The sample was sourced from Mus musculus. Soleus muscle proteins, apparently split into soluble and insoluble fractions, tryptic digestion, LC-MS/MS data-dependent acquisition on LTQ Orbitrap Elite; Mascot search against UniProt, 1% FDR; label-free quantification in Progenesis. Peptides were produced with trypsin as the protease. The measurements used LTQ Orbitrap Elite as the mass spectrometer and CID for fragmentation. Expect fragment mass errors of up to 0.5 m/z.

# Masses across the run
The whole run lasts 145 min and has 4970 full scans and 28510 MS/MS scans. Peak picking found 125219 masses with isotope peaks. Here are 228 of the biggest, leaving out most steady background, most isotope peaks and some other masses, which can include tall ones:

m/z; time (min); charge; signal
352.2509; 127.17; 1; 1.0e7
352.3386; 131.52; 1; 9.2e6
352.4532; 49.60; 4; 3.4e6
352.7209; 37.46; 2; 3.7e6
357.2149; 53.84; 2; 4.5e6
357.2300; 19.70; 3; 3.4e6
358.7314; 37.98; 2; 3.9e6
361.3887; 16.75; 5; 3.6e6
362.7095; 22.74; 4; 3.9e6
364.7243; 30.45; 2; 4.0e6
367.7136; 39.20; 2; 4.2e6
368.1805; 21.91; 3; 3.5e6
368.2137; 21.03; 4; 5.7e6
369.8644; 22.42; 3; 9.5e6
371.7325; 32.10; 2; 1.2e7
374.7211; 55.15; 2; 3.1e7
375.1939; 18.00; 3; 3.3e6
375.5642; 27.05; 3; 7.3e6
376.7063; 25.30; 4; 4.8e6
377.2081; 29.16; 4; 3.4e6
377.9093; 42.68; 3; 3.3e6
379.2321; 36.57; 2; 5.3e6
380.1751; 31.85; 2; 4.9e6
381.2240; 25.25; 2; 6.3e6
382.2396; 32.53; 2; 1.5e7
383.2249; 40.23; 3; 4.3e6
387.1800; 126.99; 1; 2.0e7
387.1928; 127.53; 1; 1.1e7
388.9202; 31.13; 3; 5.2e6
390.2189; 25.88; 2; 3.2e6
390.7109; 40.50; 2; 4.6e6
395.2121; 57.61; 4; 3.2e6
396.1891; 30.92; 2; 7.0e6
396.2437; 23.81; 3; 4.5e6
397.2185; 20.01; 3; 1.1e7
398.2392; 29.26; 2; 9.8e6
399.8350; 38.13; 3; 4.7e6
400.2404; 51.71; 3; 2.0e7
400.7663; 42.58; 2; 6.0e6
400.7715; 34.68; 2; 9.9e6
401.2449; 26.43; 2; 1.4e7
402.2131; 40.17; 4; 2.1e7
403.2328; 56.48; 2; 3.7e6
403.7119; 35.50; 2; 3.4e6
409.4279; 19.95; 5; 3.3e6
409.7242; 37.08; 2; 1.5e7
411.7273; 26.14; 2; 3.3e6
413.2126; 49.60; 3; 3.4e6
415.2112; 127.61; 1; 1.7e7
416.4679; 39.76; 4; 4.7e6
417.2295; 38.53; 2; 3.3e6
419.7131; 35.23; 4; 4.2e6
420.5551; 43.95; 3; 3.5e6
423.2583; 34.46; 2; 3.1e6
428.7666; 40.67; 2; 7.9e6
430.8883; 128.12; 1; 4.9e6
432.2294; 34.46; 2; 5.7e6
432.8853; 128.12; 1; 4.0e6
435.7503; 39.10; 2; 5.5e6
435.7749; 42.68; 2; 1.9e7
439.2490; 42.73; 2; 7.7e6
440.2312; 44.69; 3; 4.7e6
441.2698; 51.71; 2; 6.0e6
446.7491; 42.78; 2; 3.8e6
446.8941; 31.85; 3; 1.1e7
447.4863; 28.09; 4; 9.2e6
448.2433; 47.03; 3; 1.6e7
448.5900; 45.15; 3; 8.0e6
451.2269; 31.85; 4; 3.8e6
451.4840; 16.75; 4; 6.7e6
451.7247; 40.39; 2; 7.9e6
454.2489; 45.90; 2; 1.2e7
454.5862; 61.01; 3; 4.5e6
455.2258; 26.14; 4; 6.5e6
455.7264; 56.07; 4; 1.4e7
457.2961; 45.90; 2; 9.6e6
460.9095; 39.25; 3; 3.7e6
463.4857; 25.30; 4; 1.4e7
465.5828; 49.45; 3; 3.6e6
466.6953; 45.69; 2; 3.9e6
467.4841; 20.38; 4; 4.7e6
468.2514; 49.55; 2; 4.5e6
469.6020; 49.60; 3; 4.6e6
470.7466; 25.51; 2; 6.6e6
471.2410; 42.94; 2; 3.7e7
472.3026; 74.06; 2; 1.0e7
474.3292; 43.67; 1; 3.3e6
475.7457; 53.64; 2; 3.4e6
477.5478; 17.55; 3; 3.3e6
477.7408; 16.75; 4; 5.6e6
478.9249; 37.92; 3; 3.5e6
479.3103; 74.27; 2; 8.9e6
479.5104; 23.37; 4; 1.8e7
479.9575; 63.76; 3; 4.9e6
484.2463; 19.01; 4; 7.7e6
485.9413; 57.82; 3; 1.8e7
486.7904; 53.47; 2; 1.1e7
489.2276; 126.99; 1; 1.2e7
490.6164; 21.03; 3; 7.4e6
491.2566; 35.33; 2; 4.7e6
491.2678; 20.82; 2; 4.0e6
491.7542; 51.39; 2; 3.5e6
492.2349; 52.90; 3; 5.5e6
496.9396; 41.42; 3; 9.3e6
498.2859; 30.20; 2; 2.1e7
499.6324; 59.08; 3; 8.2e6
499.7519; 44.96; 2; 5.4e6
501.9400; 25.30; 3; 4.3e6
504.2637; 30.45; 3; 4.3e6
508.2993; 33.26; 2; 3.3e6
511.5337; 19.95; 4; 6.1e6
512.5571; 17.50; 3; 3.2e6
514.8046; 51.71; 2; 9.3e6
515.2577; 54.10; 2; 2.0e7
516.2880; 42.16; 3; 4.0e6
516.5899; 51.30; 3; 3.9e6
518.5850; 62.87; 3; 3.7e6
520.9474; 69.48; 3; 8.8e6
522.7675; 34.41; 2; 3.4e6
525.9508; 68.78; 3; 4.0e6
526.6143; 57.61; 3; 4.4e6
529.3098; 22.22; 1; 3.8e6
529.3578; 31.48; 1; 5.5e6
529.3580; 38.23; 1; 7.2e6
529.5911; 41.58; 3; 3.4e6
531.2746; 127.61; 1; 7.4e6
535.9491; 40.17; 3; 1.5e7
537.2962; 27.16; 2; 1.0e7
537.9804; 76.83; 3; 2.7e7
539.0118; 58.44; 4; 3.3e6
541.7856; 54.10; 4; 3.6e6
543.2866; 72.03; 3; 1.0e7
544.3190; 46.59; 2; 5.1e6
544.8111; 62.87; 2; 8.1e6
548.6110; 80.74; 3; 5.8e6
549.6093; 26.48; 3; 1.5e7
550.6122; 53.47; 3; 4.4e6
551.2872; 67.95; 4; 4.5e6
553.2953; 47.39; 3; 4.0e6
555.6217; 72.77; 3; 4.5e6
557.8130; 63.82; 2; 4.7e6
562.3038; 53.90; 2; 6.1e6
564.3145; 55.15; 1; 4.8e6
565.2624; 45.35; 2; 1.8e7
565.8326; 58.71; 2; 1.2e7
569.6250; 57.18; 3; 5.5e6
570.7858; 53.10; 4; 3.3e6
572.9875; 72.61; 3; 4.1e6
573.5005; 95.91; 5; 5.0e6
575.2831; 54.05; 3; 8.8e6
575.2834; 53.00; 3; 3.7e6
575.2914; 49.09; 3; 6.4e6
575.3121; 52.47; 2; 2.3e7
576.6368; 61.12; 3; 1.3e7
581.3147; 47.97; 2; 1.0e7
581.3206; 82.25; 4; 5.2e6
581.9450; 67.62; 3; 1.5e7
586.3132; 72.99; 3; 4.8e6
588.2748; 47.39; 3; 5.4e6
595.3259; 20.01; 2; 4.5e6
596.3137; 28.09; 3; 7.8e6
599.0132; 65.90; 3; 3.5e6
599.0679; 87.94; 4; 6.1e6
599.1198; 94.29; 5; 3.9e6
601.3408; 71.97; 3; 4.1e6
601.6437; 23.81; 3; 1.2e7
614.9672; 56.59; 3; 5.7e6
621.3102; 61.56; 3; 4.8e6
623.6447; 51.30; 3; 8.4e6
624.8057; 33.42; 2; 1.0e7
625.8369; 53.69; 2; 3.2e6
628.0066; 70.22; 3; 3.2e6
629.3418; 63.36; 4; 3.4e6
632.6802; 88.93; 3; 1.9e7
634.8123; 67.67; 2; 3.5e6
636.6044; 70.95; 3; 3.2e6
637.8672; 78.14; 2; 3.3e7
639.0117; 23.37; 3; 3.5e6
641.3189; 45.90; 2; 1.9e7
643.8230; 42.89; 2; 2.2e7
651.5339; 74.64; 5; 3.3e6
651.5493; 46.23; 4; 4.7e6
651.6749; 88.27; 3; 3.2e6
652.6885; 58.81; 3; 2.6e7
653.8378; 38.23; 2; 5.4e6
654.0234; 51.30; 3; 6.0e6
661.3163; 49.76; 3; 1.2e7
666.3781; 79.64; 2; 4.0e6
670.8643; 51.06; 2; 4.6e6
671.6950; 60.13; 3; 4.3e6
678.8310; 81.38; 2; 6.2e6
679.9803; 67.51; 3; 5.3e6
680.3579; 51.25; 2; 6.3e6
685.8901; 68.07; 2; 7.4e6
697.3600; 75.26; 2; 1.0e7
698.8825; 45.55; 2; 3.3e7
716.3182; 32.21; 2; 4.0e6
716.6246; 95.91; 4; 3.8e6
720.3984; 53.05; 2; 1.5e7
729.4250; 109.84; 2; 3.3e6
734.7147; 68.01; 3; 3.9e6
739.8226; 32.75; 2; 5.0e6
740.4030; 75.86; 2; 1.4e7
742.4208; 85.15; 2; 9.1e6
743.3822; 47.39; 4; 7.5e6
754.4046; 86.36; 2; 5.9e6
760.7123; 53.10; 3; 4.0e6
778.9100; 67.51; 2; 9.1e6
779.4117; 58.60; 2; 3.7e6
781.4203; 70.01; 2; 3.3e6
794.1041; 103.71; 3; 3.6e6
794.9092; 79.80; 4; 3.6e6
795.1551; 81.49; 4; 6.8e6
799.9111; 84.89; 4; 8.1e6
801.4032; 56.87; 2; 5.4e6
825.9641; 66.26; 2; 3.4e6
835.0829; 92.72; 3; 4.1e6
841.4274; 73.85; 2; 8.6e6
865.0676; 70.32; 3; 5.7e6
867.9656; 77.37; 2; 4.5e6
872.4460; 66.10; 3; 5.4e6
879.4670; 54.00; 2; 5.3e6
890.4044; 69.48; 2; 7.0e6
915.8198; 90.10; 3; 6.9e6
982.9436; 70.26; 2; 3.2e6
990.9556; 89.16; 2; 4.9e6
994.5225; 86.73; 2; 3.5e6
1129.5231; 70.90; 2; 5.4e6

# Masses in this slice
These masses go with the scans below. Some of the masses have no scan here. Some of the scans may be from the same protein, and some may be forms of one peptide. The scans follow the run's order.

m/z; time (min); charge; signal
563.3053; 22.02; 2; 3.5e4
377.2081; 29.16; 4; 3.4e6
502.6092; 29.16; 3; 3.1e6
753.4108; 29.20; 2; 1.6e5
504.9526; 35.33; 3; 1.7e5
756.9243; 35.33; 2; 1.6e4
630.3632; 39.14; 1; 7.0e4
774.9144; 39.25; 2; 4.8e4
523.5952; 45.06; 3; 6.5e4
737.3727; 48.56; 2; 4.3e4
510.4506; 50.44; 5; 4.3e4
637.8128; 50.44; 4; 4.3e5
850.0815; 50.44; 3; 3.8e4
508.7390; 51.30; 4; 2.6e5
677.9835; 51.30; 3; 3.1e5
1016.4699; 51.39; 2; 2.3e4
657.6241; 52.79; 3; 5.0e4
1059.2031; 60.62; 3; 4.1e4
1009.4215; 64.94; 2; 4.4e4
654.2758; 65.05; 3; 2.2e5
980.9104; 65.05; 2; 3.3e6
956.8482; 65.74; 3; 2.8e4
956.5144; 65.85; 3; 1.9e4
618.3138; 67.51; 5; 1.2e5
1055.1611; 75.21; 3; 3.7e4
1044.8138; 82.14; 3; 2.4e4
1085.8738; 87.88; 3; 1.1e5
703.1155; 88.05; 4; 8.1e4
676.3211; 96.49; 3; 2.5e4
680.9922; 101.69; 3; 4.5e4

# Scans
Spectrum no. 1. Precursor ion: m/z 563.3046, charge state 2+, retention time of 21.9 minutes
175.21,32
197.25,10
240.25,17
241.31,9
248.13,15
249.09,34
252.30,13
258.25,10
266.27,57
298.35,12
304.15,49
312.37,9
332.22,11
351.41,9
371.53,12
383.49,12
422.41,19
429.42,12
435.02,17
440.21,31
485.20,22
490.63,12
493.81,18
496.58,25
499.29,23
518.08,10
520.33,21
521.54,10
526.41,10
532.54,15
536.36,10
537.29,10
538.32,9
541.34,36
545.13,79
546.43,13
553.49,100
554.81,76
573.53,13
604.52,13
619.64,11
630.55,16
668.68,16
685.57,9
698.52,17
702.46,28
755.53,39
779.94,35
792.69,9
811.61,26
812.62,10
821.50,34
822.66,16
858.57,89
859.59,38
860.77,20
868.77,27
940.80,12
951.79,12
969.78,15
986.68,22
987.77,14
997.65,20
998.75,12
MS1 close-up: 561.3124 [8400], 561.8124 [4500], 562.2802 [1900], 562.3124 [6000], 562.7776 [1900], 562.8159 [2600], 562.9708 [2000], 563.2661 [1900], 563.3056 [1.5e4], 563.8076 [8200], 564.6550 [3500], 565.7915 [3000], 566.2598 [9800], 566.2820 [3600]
Fragment assignments: 175.21: y(1), 240.25: b(2)-H2O, 258.25: b(2), 351.41: y(2)-H2O, 422.41: y(3)-H2O, 435.02: y(7)++, 440.21: y(3), 553.49: y(4), 573.53: b(5), 755.53: y(6), 997.65: y(8), 998.75: y(8) isotope
Top hit: KELSDIAH(+57.02)R, 0.70; something else, 0.30
From: Fructose-bisphosphate aldolase A (Aldoa, P05064), if the peptide is right

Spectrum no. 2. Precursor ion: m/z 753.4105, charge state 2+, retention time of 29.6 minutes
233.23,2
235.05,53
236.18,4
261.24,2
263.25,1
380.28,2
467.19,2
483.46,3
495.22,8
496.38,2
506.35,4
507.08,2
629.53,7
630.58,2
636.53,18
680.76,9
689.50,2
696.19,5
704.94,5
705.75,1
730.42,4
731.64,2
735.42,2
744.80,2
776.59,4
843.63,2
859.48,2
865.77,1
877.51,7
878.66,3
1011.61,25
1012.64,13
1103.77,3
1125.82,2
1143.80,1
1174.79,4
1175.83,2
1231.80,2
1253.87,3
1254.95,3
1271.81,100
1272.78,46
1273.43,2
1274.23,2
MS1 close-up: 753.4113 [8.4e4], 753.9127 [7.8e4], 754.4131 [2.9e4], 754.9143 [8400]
Fragment assignments: 235.05: b(2), 467.19: a(4), 495.22: b(4), 496.38: b(4) isotope, 506.35: y(9)++, 629.53: y(5), 630.58: y(5) isotope, 636.53: y(11)++, 680.76: b(12)++, 696.19: y(12)-H2O++, 704.94: y(12)++, 730.42: y(6), 776.59: b(7), 877.51: b(8), 878.66: b(8) isotope, 1011.61: y(9), 1012.64: y(9) isotope, 1103.77: b(10), 1174.79: y(10), 1175.83: y(10) isotope, 1253.87: y(11)-H2O, 1254.95: y(11)-NH3, 1271.81: y(11), 1272.78: y(11) isotope
Top hit: PHPYPALTPEQKK, 0.99
From: Fructose-bisphosphate aldolase A (Aldoa, P05064)

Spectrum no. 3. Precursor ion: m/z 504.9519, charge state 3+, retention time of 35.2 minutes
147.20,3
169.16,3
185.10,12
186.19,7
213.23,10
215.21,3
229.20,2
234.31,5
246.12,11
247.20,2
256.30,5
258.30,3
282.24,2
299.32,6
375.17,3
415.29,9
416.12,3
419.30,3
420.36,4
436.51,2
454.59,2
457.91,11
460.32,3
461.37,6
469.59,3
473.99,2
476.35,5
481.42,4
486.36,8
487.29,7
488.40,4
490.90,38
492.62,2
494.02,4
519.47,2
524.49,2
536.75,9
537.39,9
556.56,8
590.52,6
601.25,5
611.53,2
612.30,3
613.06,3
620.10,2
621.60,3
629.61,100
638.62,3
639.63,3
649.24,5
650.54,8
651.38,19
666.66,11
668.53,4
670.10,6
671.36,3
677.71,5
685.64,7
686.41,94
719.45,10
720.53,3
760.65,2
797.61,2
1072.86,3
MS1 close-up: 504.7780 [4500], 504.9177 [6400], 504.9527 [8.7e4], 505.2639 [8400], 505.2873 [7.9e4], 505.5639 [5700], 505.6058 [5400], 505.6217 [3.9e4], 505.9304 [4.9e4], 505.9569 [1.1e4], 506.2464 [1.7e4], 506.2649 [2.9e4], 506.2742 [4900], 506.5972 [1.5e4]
Fragment assignments: 147.20: y(1), 234.31: y(2), 256.30: b(2), 415.29: y(7)-H2O++, 457.91: y(12)+++, 461.37: y(4), 536.75: y(9)++, 590.52: y(5), 629.61: y(11)++, 666.66: b(6), 719.45: y(6), 720.53: y(6) isotope
Top hit: (+43.01)-VLGKPKQEELNSK, 0.85; something else, 0.15
From: Myosin light chain 3 (Myl3, P09542)

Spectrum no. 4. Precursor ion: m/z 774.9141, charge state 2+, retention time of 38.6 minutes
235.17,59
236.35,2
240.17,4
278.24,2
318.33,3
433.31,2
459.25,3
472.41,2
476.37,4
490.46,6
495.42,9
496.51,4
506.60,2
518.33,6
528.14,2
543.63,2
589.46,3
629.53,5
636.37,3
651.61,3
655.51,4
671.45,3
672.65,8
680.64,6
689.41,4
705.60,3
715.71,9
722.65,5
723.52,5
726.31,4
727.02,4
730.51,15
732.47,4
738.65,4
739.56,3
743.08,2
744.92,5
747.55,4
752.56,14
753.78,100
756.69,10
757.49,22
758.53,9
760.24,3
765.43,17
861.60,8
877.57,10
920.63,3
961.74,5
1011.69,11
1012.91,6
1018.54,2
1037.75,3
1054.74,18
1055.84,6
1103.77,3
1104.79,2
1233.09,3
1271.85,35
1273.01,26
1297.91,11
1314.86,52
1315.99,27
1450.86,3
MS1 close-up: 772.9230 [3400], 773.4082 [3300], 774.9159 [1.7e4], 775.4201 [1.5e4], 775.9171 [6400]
Against scan 2, this peptide measures about 43.01 Da heavier. Recurring here: that scan's b(2), b(4), b(8) and b(10). Shifted by that mass: that scan's y(9) to 1054.74, y(11) to 1314.86.
Fragment assignments: 235.17: b(2), 318.33: y(2), 495.42: b(4), 655.51: y(5)-NH3, 877.57: b(8), 1037.75: y(9)-NH3, 1054.74: y(9), 1055.84: y(9) isotope, 1103.77: b(10), 1104.79: b(10) isotope, 1314.86: y(11), 1315.99: y(11) isotope
Top hit: PHPYPALTPEQKK(+43.01), 0.65; PHPYPALTPEQK(+43.01)K, 0.25
From: Fructose-bisphosphate aldolase A (Aldoa, P05064)

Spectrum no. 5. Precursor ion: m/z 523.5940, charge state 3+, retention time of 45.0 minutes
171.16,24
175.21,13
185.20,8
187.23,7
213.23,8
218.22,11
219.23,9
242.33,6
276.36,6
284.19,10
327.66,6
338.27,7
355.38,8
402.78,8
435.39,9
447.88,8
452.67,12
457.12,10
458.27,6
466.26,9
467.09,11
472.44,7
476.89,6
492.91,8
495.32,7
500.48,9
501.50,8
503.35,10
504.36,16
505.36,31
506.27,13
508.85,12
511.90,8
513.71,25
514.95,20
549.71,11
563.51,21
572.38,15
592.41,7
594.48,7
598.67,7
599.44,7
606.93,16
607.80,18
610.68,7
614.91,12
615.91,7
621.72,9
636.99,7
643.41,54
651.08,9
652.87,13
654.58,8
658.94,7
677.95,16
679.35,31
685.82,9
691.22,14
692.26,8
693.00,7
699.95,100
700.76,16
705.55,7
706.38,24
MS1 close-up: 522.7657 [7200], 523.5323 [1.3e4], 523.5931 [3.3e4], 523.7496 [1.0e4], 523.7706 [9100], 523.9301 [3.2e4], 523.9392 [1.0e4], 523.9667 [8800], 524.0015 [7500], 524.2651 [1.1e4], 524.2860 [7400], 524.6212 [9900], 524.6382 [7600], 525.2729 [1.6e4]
Fragment assignments: no assignments
Top hit: no reliable match

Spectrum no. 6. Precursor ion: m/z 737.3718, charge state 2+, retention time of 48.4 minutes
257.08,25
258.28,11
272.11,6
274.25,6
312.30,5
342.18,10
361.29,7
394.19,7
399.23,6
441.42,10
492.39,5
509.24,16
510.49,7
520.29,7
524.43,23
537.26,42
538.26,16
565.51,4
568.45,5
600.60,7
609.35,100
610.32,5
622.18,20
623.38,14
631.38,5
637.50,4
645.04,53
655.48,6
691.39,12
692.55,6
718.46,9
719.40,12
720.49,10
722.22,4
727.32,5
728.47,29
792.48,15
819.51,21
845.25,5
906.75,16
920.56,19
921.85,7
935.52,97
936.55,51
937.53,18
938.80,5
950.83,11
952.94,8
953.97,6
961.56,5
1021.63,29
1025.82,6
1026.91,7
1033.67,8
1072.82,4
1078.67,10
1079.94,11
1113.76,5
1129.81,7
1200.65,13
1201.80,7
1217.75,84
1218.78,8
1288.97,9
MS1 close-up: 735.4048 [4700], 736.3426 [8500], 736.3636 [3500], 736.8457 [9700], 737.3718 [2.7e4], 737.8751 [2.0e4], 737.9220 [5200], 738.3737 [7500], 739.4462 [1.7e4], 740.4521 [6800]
Fragment assignments: 257.08: b(3), 272.11: y(2)-H2O, 361.29: y(3), 524.43: y(4), 568.45: b(6), 609.35: y(11)++, 637.50: b(7)-H2O, 645.04: y(12)++, 655.48: b(7), 728.47: precursor-H2O++, 819.51: y(7), 906.75: y(8), 950.83: b(10), 1021.63: y(9), 1113.76: b(11), 1200.65: y(11)-NH3, 1201.80: y(11)-NH3 isotope, 1217.75: y(11), 1218.78: y(11) isotope, 1288.97: y(12)
Top hit: (+57.02)-GAAPVDSPVVYADR, 0.70; something else, 0.30
From: LIM and cysteine-rich domains protein 1 (Lmcd1, Q8VEE1), if the peptide is right

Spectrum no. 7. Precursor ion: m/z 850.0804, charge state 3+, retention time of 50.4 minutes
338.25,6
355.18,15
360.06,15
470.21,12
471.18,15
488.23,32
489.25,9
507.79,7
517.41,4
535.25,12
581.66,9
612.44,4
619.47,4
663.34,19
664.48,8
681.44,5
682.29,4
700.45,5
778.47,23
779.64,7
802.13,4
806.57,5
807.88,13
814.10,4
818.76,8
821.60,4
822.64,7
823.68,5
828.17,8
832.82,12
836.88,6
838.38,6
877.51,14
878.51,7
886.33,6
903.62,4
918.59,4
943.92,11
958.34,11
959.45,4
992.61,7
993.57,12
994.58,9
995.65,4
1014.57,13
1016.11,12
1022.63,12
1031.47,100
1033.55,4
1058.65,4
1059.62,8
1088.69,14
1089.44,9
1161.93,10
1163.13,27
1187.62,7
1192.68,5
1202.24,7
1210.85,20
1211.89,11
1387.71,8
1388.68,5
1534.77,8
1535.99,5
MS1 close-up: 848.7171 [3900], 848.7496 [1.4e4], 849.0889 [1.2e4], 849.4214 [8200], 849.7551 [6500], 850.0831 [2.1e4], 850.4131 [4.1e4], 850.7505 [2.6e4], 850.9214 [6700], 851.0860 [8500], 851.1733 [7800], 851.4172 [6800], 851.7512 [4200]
Fragment assignments: 355.18: b(3)-H2O, 470.21: b(4)-H2O, 471.18: b(4)-NH3, 488.23: b(4), 489.25: b(4) isotope, 507.79: y(9)++, 535.25: y(5), 581.66: y(10)++, 663.34: y(6), 664.48: y(6) isotope, 681.44: y(12)++, 778.47: y(7), 779.64: y(7) isotope, 877.51: y(8), 878.51: y(8) isotope, 1014.57: y(9), 1031.47: y(18)++, 1088.69: y(19)++, 1161.93: y(20)++, 1187.62: b(10), 1192.68: b(21)-H2O++, 1210.85: y(21)++, 1387.71: b(12), 1388.68: b(12) isotope, 1534.77: b(13)
Top hit: KPFDPENTEEAEFHVDKSTTVK, 0.99
From: Alpha-1-antitrypsin 1-2 (Serpina1b, P22599)

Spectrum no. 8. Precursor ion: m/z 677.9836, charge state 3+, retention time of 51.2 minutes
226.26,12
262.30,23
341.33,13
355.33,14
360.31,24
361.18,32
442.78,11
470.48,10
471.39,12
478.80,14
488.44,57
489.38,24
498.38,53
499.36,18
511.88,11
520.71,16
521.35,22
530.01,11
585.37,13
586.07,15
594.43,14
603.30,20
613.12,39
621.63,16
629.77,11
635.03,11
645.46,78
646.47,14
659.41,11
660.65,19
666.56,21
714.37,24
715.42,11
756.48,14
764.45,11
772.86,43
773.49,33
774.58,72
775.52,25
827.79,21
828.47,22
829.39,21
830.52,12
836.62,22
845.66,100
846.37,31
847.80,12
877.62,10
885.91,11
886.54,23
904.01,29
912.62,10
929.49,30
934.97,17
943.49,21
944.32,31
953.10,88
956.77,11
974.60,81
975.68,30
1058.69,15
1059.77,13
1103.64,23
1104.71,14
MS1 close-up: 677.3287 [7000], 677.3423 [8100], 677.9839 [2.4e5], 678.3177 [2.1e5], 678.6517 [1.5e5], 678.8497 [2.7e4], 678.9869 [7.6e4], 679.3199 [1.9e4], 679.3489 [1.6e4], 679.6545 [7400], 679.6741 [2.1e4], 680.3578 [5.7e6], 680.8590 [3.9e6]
Against scan 7, the neutral mass is about 516.29 Da lighter. Shifted by that mass, divided by the ion's charge: that scan's y(7) to 262.30 (y(2) here), y(8) to 361.18 (y(3) here), y(9) to 498.38 (y(4) here), y(18)++ to 772.86 (y(13)++ here), y(20)++ to 904.01 (y(15)++ here).
Fragment assignments: 226.26: b(2), 262.30: y(2), 355.33: b(3)-H2O, 361.18: y(3), 471.39: b(4)-NH3, 498.38: y(4), 499.36: y(4) isotope, 530.01: b(9)++, 645.46: y(5), 646.47: y(5) isotope, 714.37: b(6), 715.42: b(6) isotope, 756.48: y(6)-H2O, 772.86: y(13)++, 774.58: y(6), 775.52: y(6) isotope, 828.47: b(7), 836.62: b(14)++, 845.66: y(7), 885.91: b(15)++, 904.01: y(15)++, 929.49: b(8), 943.49: b(16)++ or y(16)-H2O++, 974.60: y(8), 975.68: y(8) isotope, 1058.69: b(9), 1059.77: b(9) isotope, 1103.64: y(9), 1104.71: y(9) isotope
Top hit: KPFDPENTEEAEFHVDK, 0.99
From: Alpha-1-antitrypsin 1-2 (Serpina1b, P22599)

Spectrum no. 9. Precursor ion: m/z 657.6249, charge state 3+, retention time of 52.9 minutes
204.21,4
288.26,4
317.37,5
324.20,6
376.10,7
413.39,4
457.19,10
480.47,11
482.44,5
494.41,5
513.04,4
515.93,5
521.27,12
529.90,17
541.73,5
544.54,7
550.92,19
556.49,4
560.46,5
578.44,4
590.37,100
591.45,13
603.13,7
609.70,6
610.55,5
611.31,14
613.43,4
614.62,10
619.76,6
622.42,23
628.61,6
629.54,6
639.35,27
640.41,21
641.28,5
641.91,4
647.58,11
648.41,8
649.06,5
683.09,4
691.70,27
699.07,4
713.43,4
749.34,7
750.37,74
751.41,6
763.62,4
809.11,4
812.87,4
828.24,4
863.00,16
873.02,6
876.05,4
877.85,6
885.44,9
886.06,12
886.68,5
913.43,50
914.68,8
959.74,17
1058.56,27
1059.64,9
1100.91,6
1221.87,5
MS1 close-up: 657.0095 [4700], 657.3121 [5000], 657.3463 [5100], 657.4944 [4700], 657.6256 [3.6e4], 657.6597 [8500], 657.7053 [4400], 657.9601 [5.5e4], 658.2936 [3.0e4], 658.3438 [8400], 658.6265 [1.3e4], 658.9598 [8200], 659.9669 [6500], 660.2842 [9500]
Fragment assignments: 457.19: y(7)++, 480.47: b(7)++, 529.90: b(8)++, 590.37: y(5), 591.45: y(5) isotope, 611.31: b(9)++, 691.70: b(10)++, 750.37: y(6), 751.41: y(6) isotope, 863.00: y(13)++, 913.43: y(7), 1058.56: b(8), 1059.64: b(8) isotope
Top hit: FVFH(+57.02)NEQVYC(+57.02)PDC(+57.02)AK, 0.20; FVFHNE(+57.02)QVYC(+57.02)PDC(+57.02)AK, 0.15; something else, 0.65
From: Four and a half LIM domains protein 1 (Fhl1, P97447), if the peptide is right

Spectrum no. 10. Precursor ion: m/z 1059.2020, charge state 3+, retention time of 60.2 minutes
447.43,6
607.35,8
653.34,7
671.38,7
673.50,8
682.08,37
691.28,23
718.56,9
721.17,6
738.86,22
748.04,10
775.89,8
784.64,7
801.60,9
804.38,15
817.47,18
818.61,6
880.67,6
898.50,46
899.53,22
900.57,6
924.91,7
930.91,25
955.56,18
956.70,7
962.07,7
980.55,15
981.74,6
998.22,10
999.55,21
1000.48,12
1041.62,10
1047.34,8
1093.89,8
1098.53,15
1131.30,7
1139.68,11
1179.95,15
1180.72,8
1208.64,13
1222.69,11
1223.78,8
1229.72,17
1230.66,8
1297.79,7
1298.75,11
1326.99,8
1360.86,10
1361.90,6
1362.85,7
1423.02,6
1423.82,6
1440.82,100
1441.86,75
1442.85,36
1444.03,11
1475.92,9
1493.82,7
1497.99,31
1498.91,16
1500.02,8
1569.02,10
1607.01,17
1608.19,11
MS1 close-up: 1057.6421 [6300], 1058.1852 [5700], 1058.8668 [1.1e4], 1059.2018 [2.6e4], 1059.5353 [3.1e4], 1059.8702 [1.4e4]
Fragment assignments: no assignments
Top hit: unassigned

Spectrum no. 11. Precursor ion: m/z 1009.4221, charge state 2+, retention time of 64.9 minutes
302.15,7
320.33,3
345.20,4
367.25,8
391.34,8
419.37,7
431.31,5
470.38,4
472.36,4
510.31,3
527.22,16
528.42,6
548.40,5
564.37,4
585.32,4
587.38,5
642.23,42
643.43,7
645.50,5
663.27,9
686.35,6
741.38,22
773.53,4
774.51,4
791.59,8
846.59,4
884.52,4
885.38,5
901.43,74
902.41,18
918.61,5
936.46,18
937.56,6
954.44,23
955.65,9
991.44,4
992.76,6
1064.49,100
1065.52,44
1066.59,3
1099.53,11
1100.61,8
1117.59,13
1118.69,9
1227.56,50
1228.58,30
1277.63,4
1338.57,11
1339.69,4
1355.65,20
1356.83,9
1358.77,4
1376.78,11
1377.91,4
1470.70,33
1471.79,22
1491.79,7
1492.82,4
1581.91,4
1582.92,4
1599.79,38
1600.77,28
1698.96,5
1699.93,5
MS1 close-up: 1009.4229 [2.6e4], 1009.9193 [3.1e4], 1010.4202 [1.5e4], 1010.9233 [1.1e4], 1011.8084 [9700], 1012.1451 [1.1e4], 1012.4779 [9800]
Fragment assignments: no assignments
Top hit: no reliable match

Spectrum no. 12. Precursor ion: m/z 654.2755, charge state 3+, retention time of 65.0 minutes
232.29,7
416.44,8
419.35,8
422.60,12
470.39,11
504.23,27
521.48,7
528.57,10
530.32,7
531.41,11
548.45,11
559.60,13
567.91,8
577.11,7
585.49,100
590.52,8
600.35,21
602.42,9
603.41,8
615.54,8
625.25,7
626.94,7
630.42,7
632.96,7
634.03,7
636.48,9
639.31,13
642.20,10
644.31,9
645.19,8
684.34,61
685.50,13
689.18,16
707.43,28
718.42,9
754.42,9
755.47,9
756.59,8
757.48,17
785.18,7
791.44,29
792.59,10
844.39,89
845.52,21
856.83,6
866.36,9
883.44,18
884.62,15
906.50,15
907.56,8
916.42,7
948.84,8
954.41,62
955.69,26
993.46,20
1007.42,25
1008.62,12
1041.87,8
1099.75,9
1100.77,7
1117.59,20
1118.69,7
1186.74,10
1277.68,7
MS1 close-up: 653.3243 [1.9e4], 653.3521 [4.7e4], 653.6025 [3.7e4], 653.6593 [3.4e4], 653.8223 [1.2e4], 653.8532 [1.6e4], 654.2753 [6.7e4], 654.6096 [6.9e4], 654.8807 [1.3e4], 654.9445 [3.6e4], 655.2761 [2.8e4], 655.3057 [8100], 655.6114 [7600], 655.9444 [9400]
Fragment assignments: 419.35: b(4), 470.39: y(3), 504.23: y(7)++, 530.32: b(5)-H2O, 548.45: b(5), 559.60: b(9)++, 585.49: y(4) or y(8)++, 630.42: b(10)-H2O++, 639.31: b(10)++, 684.34: y(5), 685.50: y(5) isotope, 689.18: b(11)++, 707.43: y(10)++, 791.44: b(7), 792.59: b(7) isotope, 844.39: y(6), 845.52: y(6) isotope, 856.83: y(13)++, 954.41: b(8), 1007.42: y(7), 1008.62: y(7) isotope, 1117.59: b(9), 1118.69: b(9) isotope, 1277.68: b(10)
Top hit: FTAVEDQYYC(+57.02)VDC(+57.02)YK, 0.99
From: Four and a half LIM domains protein 1 (Fhl1, P97447)

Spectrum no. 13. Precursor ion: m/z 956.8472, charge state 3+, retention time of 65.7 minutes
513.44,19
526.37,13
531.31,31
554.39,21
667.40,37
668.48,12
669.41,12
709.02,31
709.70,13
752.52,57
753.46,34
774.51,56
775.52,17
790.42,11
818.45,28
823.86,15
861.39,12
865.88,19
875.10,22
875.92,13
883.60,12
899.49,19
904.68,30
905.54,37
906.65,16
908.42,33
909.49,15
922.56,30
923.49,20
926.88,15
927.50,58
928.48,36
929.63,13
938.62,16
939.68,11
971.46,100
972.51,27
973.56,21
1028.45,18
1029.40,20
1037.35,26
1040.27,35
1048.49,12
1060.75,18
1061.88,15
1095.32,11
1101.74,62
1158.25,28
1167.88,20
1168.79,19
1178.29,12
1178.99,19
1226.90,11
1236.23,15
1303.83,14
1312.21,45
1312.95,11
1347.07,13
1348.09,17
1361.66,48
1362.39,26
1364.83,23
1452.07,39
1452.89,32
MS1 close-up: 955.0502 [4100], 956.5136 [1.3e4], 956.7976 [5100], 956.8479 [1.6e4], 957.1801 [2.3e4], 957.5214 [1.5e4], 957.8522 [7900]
Fragment assignments: 513.44: y(5), 526.37: a(5), 531.31: b(9)++ or y(9)++, 554.39: b(5), 667.40: b(6), 668.48: b(6) isotope, 709.02: y(12)++, 774.51: b(13)-H2O++, 861.39: y(21)+++, 904.68: y(8) or y(15)++, 908.42: b(23)+++, 1060.75: y(9), 1101.74: y(18)++, 1158.25: y(19)++, 1178.99: b(19)++, 1226.90: y(20)++, 1303.83: y(11), 1312.21: b(22)++, 1361.66: b(23)++
Top hit: ASEEHLKQ(+0.98)HYIDLKDRPFFPGLVK, 0.25; ASEEHLKQHYIDLKDR(+0.98)PFFPGLVK, 0.10; something else, 0.65
From: Nucleoside diphosphate kinase B (Nme2, Q01768), if the peptide is right

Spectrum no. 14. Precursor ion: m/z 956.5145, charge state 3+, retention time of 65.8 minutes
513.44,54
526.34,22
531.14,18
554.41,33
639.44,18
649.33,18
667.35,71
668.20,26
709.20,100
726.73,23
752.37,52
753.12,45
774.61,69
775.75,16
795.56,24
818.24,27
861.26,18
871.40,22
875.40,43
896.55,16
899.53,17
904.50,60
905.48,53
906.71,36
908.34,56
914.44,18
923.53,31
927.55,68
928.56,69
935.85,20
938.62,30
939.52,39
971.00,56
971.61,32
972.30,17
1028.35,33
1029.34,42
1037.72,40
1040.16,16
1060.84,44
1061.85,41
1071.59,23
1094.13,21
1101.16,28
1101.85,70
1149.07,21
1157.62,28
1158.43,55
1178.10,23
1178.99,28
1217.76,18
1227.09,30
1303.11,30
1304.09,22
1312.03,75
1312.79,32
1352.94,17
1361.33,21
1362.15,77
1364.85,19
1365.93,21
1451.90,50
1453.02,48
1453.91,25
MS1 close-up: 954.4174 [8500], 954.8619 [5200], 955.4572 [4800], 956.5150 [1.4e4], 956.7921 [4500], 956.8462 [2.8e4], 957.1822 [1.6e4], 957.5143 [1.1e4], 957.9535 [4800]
Fragment assignments: 513.44: y(5), 526.34: a(5), 531.14: b(9)++ or y(9)++, 554.41: b(5), 639.44: a(6), 649.33: b(6)-H2O or y(16)+++, 667.35: b(6), 668.20: b(6) isotope, 709.20: y(12)++, 726.73: b(12)++, 795.56: b(7), 818.24: y(20)+++ or b(20)+++, 861.26: y(21)+++, 923.53: b(8), 1060.84: y(9), 1101.16: y(18)++, 1157.62: y(19)++ or y(10)-H2O, 1178.10: b(19)++, 1227.09: b(20)++, 1312.03: b(22)++, 1361.33: b(23)++, 1451.90: b(12), 1453.02: b(12) isotope
Top hit: ASEEHLKQHYIDLKDRPFFPGLVK, 0.99
From: Nucleoside diphosphate kinase B (Nme2, Q01768)

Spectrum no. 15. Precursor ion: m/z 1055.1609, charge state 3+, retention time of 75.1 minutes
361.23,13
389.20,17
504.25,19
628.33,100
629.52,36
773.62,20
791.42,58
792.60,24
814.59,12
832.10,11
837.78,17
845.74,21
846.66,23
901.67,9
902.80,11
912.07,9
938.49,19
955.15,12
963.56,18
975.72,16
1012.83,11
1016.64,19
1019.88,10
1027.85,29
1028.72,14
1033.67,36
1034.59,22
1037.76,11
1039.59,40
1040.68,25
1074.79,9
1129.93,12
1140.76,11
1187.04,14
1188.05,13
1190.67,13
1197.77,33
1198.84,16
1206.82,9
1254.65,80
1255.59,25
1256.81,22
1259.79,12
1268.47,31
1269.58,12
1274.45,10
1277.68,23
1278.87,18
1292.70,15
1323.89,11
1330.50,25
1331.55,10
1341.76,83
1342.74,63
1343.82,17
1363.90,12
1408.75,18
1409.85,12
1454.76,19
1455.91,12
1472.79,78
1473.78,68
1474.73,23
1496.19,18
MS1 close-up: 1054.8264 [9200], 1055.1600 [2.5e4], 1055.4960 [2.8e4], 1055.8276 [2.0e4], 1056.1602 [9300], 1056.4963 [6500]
Fragment assignments: 361.23: y(3), 389.20: b(3), 504.25: b(4), 628.33: y(6), 629.52: y(6) isotope, 773.62: b(6) or y(7)-H2O, 791.42: y(7), 792.60: y(7) isotope, 846.66: b(14)++, 912.07: b(15)++, 938.49: y(8), 1012.83: b(18)++, 1016.64: b(8), 1039.59: y(9), 1040.68: y(9) isotope, 1074.79: y(20)++, 1140.76: y(10), 1187.04: b(21)++ or y(22)-H2O++, 1197.77: y(11), 1198.84: y(11) isotope, 1254.65: y(12), 1255.59: y(12) isotope, 1259.79: b(22)-H2O++, 1268.47: b(22)++, 1274.45: y(23)++, 1292.70: b(10), 1341.76: y(13), 1342.74: y(13) isotope, 1363.90: b(11), 1472.79: y(14), 1473.78: y(14) isotope
Top hit: C(+57.02)DIDIRKDLYAN(+0.98)NVMSGGTTM(+15.99)YPGIADR, 0.40; C(+57.02)DIDIR(+0.98)KDLYANNVMSGGTTM(+15.99)YPGIADR, 0.35; C(+57.02)DIDIRKDLYANN(+0.98)VMSGGTTM(+15.99)YPGIADR, 0.15
From: Actin, alpha skeletal muscle (Acta1, P68134)

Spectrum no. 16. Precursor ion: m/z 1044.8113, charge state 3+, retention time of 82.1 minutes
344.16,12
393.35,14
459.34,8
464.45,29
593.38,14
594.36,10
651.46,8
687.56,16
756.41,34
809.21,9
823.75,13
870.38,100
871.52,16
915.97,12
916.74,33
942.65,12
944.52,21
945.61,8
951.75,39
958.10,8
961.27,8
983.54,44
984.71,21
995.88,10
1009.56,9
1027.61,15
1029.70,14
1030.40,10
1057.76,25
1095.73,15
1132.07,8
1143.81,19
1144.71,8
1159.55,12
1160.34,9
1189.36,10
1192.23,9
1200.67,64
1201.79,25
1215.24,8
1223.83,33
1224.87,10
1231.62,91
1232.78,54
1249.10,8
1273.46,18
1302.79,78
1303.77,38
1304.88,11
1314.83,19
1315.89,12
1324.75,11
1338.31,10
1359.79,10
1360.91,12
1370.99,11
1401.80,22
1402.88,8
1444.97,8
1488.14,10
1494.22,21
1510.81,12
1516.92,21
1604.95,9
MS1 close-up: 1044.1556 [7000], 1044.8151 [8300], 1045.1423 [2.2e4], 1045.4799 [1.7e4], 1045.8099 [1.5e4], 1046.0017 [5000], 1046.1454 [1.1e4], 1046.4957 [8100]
Fragment assignments: no assignments
Top hit: unidentified

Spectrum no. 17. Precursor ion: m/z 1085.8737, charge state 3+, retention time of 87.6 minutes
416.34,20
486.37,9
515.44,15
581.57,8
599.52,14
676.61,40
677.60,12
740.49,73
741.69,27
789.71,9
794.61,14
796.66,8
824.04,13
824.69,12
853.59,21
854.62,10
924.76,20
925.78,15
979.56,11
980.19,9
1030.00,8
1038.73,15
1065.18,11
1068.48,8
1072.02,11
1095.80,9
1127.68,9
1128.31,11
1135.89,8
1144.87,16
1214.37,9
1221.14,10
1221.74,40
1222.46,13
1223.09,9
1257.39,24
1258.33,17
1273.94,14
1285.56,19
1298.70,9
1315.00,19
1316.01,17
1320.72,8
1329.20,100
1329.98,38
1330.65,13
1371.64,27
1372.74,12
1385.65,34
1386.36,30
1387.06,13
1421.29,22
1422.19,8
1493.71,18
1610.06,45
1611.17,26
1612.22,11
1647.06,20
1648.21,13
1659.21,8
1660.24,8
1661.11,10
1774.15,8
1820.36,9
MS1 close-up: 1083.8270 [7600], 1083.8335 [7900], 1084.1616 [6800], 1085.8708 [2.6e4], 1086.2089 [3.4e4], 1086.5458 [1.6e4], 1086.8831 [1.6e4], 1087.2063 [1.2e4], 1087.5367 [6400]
Fragment assignments: 416.34: b(4), 515.44: b(5), 740.49: y(6), 741.69: y(6) isotope, 796.66: b(16)-H2O++, 853.59: y(7), 854.62: y(7) isotope, 924.76: y(8), 925.78: y(8) isotope, 1127.68: y(20)++ or y(10)-NH3, 1144.87: y(10), 1257.39: y(23)++, 1273.94: y(11), 1315.00: y(24)++, 1371.64: y(25)++, 1610.06: b(16), 1611.17: b(16) isotope, 1647.06: y(14), 1648.21: y(14) isotope
Top hit: (+43.01)-TTGIVLDSGDGVTHNVPIYEGYALPHAIM(+15.99)R, 0.25; (+43.01)-TTGIVLDSGDGVTHNVPIYEGYALP(+15.99)HAIMR, 0.10; something else, 0.65
From: Actin, alpha skeletal muscle (Acta1, P68134) (or a close relative), if the peptide is right

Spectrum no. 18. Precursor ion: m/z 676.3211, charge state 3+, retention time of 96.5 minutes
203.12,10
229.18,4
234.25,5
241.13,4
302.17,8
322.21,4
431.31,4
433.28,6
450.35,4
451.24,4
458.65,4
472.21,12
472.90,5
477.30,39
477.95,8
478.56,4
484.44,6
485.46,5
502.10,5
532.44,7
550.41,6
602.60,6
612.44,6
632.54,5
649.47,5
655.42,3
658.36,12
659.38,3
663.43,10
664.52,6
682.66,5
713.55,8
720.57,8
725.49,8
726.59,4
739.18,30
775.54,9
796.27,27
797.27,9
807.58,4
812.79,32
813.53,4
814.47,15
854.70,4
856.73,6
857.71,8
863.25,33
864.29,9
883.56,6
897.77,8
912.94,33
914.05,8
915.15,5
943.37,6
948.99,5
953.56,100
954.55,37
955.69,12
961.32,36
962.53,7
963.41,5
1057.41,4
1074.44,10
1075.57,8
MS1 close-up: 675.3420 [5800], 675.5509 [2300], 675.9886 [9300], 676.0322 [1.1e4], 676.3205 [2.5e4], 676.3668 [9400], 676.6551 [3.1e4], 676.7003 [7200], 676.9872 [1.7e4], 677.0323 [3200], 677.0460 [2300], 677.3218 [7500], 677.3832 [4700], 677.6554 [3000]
Fragment assignments: 234.25: y(2), 322.21: b(2), 477.30: y(8)++, 484.44: y(4), 612.44: y(5), 658.36: y(11)++, 725.49: y(6), 726.59: y(6) isotope, 796.27: b(6)-H2O or y(13)++, 943.37: b(7)-H2O, 953.56: y(8), 954.55: y(8) isotope, 961.32: b(7), 1074.44: b(8), 1075.57: b(8) isotope
Top hit: (+43.01)-MM(+15.99)DFETFLPMLQHISK, 0.60; (+43.01)-M(+15.99)MDFETFLPMLQHISK, 0.30
From: Myosin light chain 3 (Myl3, P09542)

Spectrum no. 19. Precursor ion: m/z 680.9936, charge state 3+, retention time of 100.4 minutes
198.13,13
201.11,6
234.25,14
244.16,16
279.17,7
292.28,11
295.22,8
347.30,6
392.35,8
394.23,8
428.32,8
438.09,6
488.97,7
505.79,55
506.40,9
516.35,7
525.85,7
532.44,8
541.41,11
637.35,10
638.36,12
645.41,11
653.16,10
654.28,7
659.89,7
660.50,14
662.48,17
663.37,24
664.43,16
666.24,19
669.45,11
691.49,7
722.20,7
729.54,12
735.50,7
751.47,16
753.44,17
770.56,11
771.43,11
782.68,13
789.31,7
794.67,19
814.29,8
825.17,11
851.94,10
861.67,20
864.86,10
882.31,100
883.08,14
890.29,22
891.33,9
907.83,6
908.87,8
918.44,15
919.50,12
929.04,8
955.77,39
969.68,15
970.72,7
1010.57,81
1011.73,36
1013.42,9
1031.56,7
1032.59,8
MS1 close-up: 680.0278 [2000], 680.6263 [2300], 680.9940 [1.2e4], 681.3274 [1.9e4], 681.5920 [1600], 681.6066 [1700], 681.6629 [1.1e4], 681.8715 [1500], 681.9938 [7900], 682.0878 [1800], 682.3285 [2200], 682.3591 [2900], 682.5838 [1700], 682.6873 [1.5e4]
Fragment assignments: 234.25: y(2), 279.17: b(2), 347.30: y(3), 394.23: b(3), 505.79: y(8)++, 516.35: b(8)++, 541.41: y(4), 669.45: y(5), 753.44: b(6)-H2O, 782.68: y(6), 882.31: y(14)++, 918.44: b(7), 955.77: y(15)++, 1010.57: y(8), 1011.73: y(8) isotope, 1031.56: b(8)
Top hit: MM(+15.99)DFETFLPMLQH(+57.02)ISK, 0.55; M(+15.99)MDFETFLPMLQH(+57.02)ISK, 0.15; something else, 0.30
From: Myosin light chain 3 (Myl3, P09542), if the peptide is right

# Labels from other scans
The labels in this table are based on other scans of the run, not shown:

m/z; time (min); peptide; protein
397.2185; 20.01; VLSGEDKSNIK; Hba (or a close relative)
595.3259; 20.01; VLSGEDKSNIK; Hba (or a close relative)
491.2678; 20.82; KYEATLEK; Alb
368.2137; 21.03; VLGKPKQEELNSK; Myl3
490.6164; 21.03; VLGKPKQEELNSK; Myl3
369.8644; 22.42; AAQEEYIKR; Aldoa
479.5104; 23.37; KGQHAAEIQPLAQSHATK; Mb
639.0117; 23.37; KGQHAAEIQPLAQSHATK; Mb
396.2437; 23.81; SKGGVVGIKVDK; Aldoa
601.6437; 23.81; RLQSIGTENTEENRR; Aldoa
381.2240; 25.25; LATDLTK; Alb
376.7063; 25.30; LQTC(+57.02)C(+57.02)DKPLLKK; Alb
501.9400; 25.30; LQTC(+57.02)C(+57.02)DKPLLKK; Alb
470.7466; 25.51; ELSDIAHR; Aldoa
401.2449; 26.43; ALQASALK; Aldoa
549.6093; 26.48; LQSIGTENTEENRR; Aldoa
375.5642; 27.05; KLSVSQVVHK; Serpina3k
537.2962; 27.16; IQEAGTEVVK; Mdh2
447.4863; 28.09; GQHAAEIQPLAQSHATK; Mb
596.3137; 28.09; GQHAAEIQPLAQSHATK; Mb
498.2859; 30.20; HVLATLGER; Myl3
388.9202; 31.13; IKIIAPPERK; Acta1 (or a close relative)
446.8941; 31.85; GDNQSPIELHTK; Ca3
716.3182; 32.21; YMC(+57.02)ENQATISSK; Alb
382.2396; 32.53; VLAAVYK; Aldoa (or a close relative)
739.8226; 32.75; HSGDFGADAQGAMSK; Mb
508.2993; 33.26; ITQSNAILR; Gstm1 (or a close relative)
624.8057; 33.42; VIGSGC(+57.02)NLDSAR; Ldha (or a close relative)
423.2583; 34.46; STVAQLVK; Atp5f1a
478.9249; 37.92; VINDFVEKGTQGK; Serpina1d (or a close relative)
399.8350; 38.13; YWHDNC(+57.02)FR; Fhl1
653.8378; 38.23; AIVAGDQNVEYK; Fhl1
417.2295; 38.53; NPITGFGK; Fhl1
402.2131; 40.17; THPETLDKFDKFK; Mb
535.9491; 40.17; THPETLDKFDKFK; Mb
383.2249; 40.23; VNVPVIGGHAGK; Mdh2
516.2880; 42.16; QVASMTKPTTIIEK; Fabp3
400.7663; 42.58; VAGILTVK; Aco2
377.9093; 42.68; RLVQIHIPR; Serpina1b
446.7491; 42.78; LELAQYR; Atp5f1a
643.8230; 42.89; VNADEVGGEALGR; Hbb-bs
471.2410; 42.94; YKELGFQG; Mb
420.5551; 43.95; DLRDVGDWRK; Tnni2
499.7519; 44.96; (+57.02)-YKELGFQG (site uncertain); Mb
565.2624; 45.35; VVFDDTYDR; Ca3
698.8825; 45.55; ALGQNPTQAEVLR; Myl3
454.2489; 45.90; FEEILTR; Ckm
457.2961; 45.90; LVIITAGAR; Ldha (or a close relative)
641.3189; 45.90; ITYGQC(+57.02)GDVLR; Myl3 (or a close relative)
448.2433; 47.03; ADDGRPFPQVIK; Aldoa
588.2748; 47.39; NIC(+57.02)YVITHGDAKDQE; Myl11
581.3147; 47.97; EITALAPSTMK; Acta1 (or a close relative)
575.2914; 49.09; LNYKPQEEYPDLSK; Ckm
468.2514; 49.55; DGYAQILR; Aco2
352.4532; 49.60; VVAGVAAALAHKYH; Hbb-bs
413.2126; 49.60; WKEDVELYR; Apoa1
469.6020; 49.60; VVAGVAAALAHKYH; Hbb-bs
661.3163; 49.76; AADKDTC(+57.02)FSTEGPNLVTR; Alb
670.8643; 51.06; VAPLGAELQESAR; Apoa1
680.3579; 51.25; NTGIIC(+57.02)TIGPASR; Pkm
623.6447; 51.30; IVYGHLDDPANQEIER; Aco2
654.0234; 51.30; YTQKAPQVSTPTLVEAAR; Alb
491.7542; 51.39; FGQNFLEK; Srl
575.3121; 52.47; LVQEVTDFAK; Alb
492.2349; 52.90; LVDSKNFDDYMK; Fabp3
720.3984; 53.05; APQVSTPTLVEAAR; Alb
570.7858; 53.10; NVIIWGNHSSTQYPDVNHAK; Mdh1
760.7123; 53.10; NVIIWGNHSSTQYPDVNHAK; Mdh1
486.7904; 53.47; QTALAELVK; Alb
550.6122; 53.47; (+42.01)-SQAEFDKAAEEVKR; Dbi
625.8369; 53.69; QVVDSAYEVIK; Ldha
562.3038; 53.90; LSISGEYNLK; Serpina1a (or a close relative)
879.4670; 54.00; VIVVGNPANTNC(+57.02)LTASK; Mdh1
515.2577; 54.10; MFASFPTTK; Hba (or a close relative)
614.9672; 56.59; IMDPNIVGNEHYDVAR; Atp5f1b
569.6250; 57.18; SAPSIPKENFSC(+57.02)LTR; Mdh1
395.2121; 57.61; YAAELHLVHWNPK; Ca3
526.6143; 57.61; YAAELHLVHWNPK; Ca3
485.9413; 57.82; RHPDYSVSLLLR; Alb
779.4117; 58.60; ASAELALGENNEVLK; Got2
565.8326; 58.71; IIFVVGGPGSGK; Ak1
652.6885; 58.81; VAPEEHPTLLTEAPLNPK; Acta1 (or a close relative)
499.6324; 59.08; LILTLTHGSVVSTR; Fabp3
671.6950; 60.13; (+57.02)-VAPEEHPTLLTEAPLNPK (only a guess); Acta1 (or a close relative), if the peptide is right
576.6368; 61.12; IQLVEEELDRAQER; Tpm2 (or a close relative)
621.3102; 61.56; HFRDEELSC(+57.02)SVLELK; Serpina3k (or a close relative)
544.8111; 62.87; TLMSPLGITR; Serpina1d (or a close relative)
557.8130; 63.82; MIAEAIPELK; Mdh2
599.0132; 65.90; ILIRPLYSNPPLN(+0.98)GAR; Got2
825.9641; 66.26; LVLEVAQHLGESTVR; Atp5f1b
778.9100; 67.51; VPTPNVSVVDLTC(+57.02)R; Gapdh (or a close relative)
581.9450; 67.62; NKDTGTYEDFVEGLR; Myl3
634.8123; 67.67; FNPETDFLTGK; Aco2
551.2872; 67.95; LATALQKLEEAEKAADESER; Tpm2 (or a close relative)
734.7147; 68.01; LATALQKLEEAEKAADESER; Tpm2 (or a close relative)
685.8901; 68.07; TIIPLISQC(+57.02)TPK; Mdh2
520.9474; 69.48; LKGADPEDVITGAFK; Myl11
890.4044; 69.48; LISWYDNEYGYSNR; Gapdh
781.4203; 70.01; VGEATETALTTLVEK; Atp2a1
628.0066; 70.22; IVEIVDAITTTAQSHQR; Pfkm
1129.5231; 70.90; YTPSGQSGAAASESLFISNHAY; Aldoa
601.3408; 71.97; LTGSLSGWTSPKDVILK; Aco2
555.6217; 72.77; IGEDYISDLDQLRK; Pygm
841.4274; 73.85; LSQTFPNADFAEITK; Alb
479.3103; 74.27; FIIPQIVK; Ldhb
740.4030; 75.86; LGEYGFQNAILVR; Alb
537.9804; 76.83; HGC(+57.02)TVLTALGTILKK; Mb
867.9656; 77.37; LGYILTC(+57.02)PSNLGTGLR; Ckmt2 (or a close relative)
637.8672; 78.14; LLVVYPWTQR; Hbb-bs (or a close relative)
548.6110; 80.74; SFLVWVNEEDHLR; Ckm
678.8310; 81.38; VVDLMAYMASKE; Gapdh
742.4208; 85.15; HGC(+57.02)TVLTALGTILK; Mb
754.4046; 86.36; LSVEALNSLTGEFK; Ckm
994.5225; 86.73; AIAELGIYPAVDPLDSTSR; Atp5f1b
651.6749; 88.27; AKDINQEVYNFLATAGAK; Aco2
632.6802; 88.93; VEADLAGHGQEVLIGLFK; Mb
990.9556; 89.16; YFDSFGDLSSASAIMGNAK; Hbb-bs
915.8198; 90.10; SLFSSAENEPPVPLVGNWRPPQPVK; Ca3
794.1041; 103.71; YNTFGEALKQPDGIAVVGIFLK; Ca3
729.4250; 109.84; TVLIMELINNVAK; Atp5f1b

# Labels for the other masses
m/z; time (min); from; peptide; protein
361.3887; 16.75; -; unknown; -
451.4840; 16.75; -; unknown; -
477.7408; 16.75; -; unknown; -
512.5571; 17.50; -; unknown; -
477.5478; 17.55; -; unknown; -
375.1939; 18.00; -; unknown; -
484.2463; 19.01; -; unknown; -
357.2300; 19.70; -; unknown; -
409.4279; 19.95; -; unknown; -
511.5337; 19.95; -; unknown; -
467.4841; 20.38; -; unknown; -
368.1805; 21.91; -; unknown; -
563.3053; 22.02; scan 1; KELSDIAH(+57.02)R (uncertain); Aldoa, if the peptide is right
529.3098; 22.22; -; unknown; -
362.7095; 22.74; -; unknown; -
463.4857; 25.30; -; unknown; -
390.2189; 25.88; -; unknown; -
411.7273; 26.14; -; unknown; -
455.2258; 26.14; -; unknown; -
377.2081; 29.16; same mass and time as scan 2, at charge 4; PHPYPALTPEQKK; Aldoa
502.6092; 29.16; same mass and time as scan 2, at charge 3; PHPYPALTPEQKK; Aldoa
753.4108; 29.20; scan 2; PHPYPALTPEQKK; Aldoa
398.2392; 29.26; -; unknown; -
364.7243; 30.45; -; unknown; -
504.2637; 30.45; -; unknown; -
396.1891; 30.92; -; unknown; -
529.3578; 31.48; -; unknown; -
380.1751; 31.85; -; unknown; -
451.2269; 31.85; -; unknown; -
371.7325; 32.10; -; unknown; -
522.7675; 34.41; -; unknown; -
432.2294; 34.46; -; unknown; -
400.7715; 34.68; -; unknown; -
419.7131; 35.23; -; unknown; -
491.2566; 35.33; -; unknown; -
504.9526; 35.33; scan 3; (+43.01)-VLGKPKQEELNSK; Myl3
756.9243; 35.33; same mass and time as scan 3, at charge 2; (+43.01)-VLGKPKQEELNSK; Myl3
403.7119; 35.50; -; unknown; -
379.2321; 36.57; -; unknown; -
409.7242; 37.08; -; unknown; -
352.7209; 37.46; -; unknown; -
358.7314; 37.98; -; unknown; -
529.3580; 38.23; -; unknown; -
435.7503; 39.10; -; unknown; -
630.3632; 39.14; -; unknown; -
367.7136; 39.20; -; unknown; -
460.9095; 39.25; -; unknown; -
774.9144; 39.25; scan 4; PHPYPALTPEQKK(+43.01) (site uncertain); Aldoa
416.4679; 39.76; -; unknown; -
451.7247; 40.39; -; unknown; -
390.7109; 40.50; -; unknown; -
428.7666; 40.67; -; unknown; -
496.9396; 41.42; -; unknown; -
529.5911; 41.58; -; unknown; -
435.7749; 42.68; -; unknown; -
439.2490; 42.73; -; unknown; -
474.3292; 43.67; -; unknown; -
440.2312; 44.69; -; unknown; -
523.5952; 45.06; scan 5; unknown; -
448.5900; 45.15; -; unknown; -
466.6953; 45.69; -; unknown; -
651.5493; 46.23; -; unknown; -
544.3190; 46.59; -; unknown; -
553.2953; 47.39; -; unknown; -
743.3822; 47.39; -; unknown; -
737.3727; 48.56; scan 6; (+57.02)-GAAPVDSPVVYADR (uncertain); Lmcd1, if the peptide is right
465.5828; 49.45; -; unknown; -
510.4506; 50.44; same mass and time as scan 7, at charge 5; KPFDPENTEEAEFHVDKSTTVK; Serpina1b
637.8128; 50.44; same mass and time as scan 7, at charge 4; KPFDPENTEEAEFHVDKSTTVK; Serpina1b
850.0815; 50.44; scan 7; KPFDPENTEEAEFHVDKSTTVK; Serpina1b
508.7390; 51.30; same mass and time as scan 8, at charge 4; KPFDPENTEEAEFHVDK; Serpina1b
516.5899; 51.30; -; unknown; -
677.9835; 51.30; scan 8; KPFDPENTEEAEFHVDK; Serpina1b
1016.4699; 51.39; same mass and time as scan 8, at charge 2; KPFDPENTEEAEFHVDK; Serpina1b
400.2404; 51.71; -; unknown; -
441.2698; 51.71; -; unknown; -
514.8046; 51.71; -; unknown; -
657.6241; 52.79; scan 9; FVFH(+57.02)NEQVYC(+57.02)PDC(+57.02)AK (only a guess); Fhl1, if the peptide is right
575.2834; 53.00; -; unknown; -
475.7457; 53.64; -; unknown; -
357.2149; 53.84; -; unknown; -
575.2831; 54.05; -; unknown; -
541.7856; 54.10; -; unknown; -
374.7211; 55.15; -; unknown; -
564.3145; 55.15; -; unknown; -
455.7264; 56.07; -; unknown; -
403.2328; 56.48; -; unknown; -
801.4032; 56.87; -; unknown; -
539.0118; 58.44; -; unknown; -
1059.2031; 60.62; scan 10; unknown; -
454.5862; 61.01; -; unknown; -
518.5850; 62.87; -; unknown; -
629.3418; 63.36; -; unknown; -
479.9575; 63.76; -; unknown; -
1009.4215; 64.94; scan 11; unknown; -
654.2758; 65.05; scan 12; FTAVEDQYYC(+57.02)VDC(+57.02)YK; Fhl1
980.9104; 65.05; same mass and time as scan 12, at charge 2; FTAVEDQYYC(+57.02)VDC(+57.02)YK; Fhl1
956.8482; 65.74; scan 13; ASEEHLKQ(+0.98)HYIDLKDRPFFPGLVK (only a guess); Nme2, if the peptide is right
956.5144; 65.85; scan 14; ASEEHLKQHYIDLKDRPFFPGLVK; Nme2
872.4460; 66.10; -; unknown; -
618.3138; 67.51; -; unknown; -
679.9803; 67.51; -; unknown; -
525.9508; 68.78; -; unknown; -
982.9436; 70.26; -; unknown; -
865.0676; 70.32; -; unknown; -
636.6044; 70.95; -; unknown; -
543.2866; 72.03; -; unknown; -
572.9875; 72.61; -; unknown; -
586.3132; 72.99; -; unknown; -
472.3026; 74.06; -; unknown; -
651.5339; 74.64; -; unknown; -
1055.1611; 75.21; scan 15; C(+57.02)DIDIRKDLYAN(+0.98)NVMSGGTTM(+15.99)YPGIADR (site uncertain); Acta1
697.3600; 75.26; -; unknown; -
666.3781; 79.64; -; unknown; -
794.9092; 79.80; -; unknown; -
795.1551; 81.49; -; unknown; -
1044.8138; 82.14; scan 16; unknown; -
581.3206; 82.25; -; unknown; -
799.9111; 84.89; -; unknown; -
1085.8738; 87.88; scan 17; (+43.01)-TTGIVLDSGDGVTHNVPIYEGYALPHAIM(+15.99)R (only a guess); Acta1 (or a close relative), if the peptide is right
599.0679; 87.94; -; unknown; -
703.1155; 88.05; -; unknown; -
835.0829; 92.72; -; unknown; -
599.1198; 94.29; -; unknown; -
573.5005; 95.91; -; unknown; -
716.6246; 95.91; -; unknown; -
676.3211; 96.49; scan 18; (+43.01)-MM(+15.99)DFETFLPMLQHISK (site uncertain); Myl3
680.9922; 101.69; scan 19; MM(+15.99)DFETFLPMLQH(+57.02)ISK (uncertain); Myl3, if the peptide is right
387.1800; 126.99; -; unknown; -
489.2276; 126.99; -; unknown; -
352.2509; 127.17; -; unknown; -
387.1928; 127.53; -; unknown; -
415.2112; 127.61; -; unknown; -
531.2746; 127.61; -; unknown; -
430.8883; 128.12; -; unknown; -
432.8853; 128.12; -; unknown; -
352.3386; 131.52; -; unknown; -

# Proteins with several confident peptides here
- Scans 3 and 18: 2 peptides of Myosin light chain 3 (Myl3, P09542). These scans cover residues 104-132 of its 204 residues. Scan 19 may belong here too.
- Scans 7 and 8: 2 peptides of Alpha-1-antitrypsin 1-2 (Serpina1b, P22599). These scans cover residues 214-235 of its 413 residues.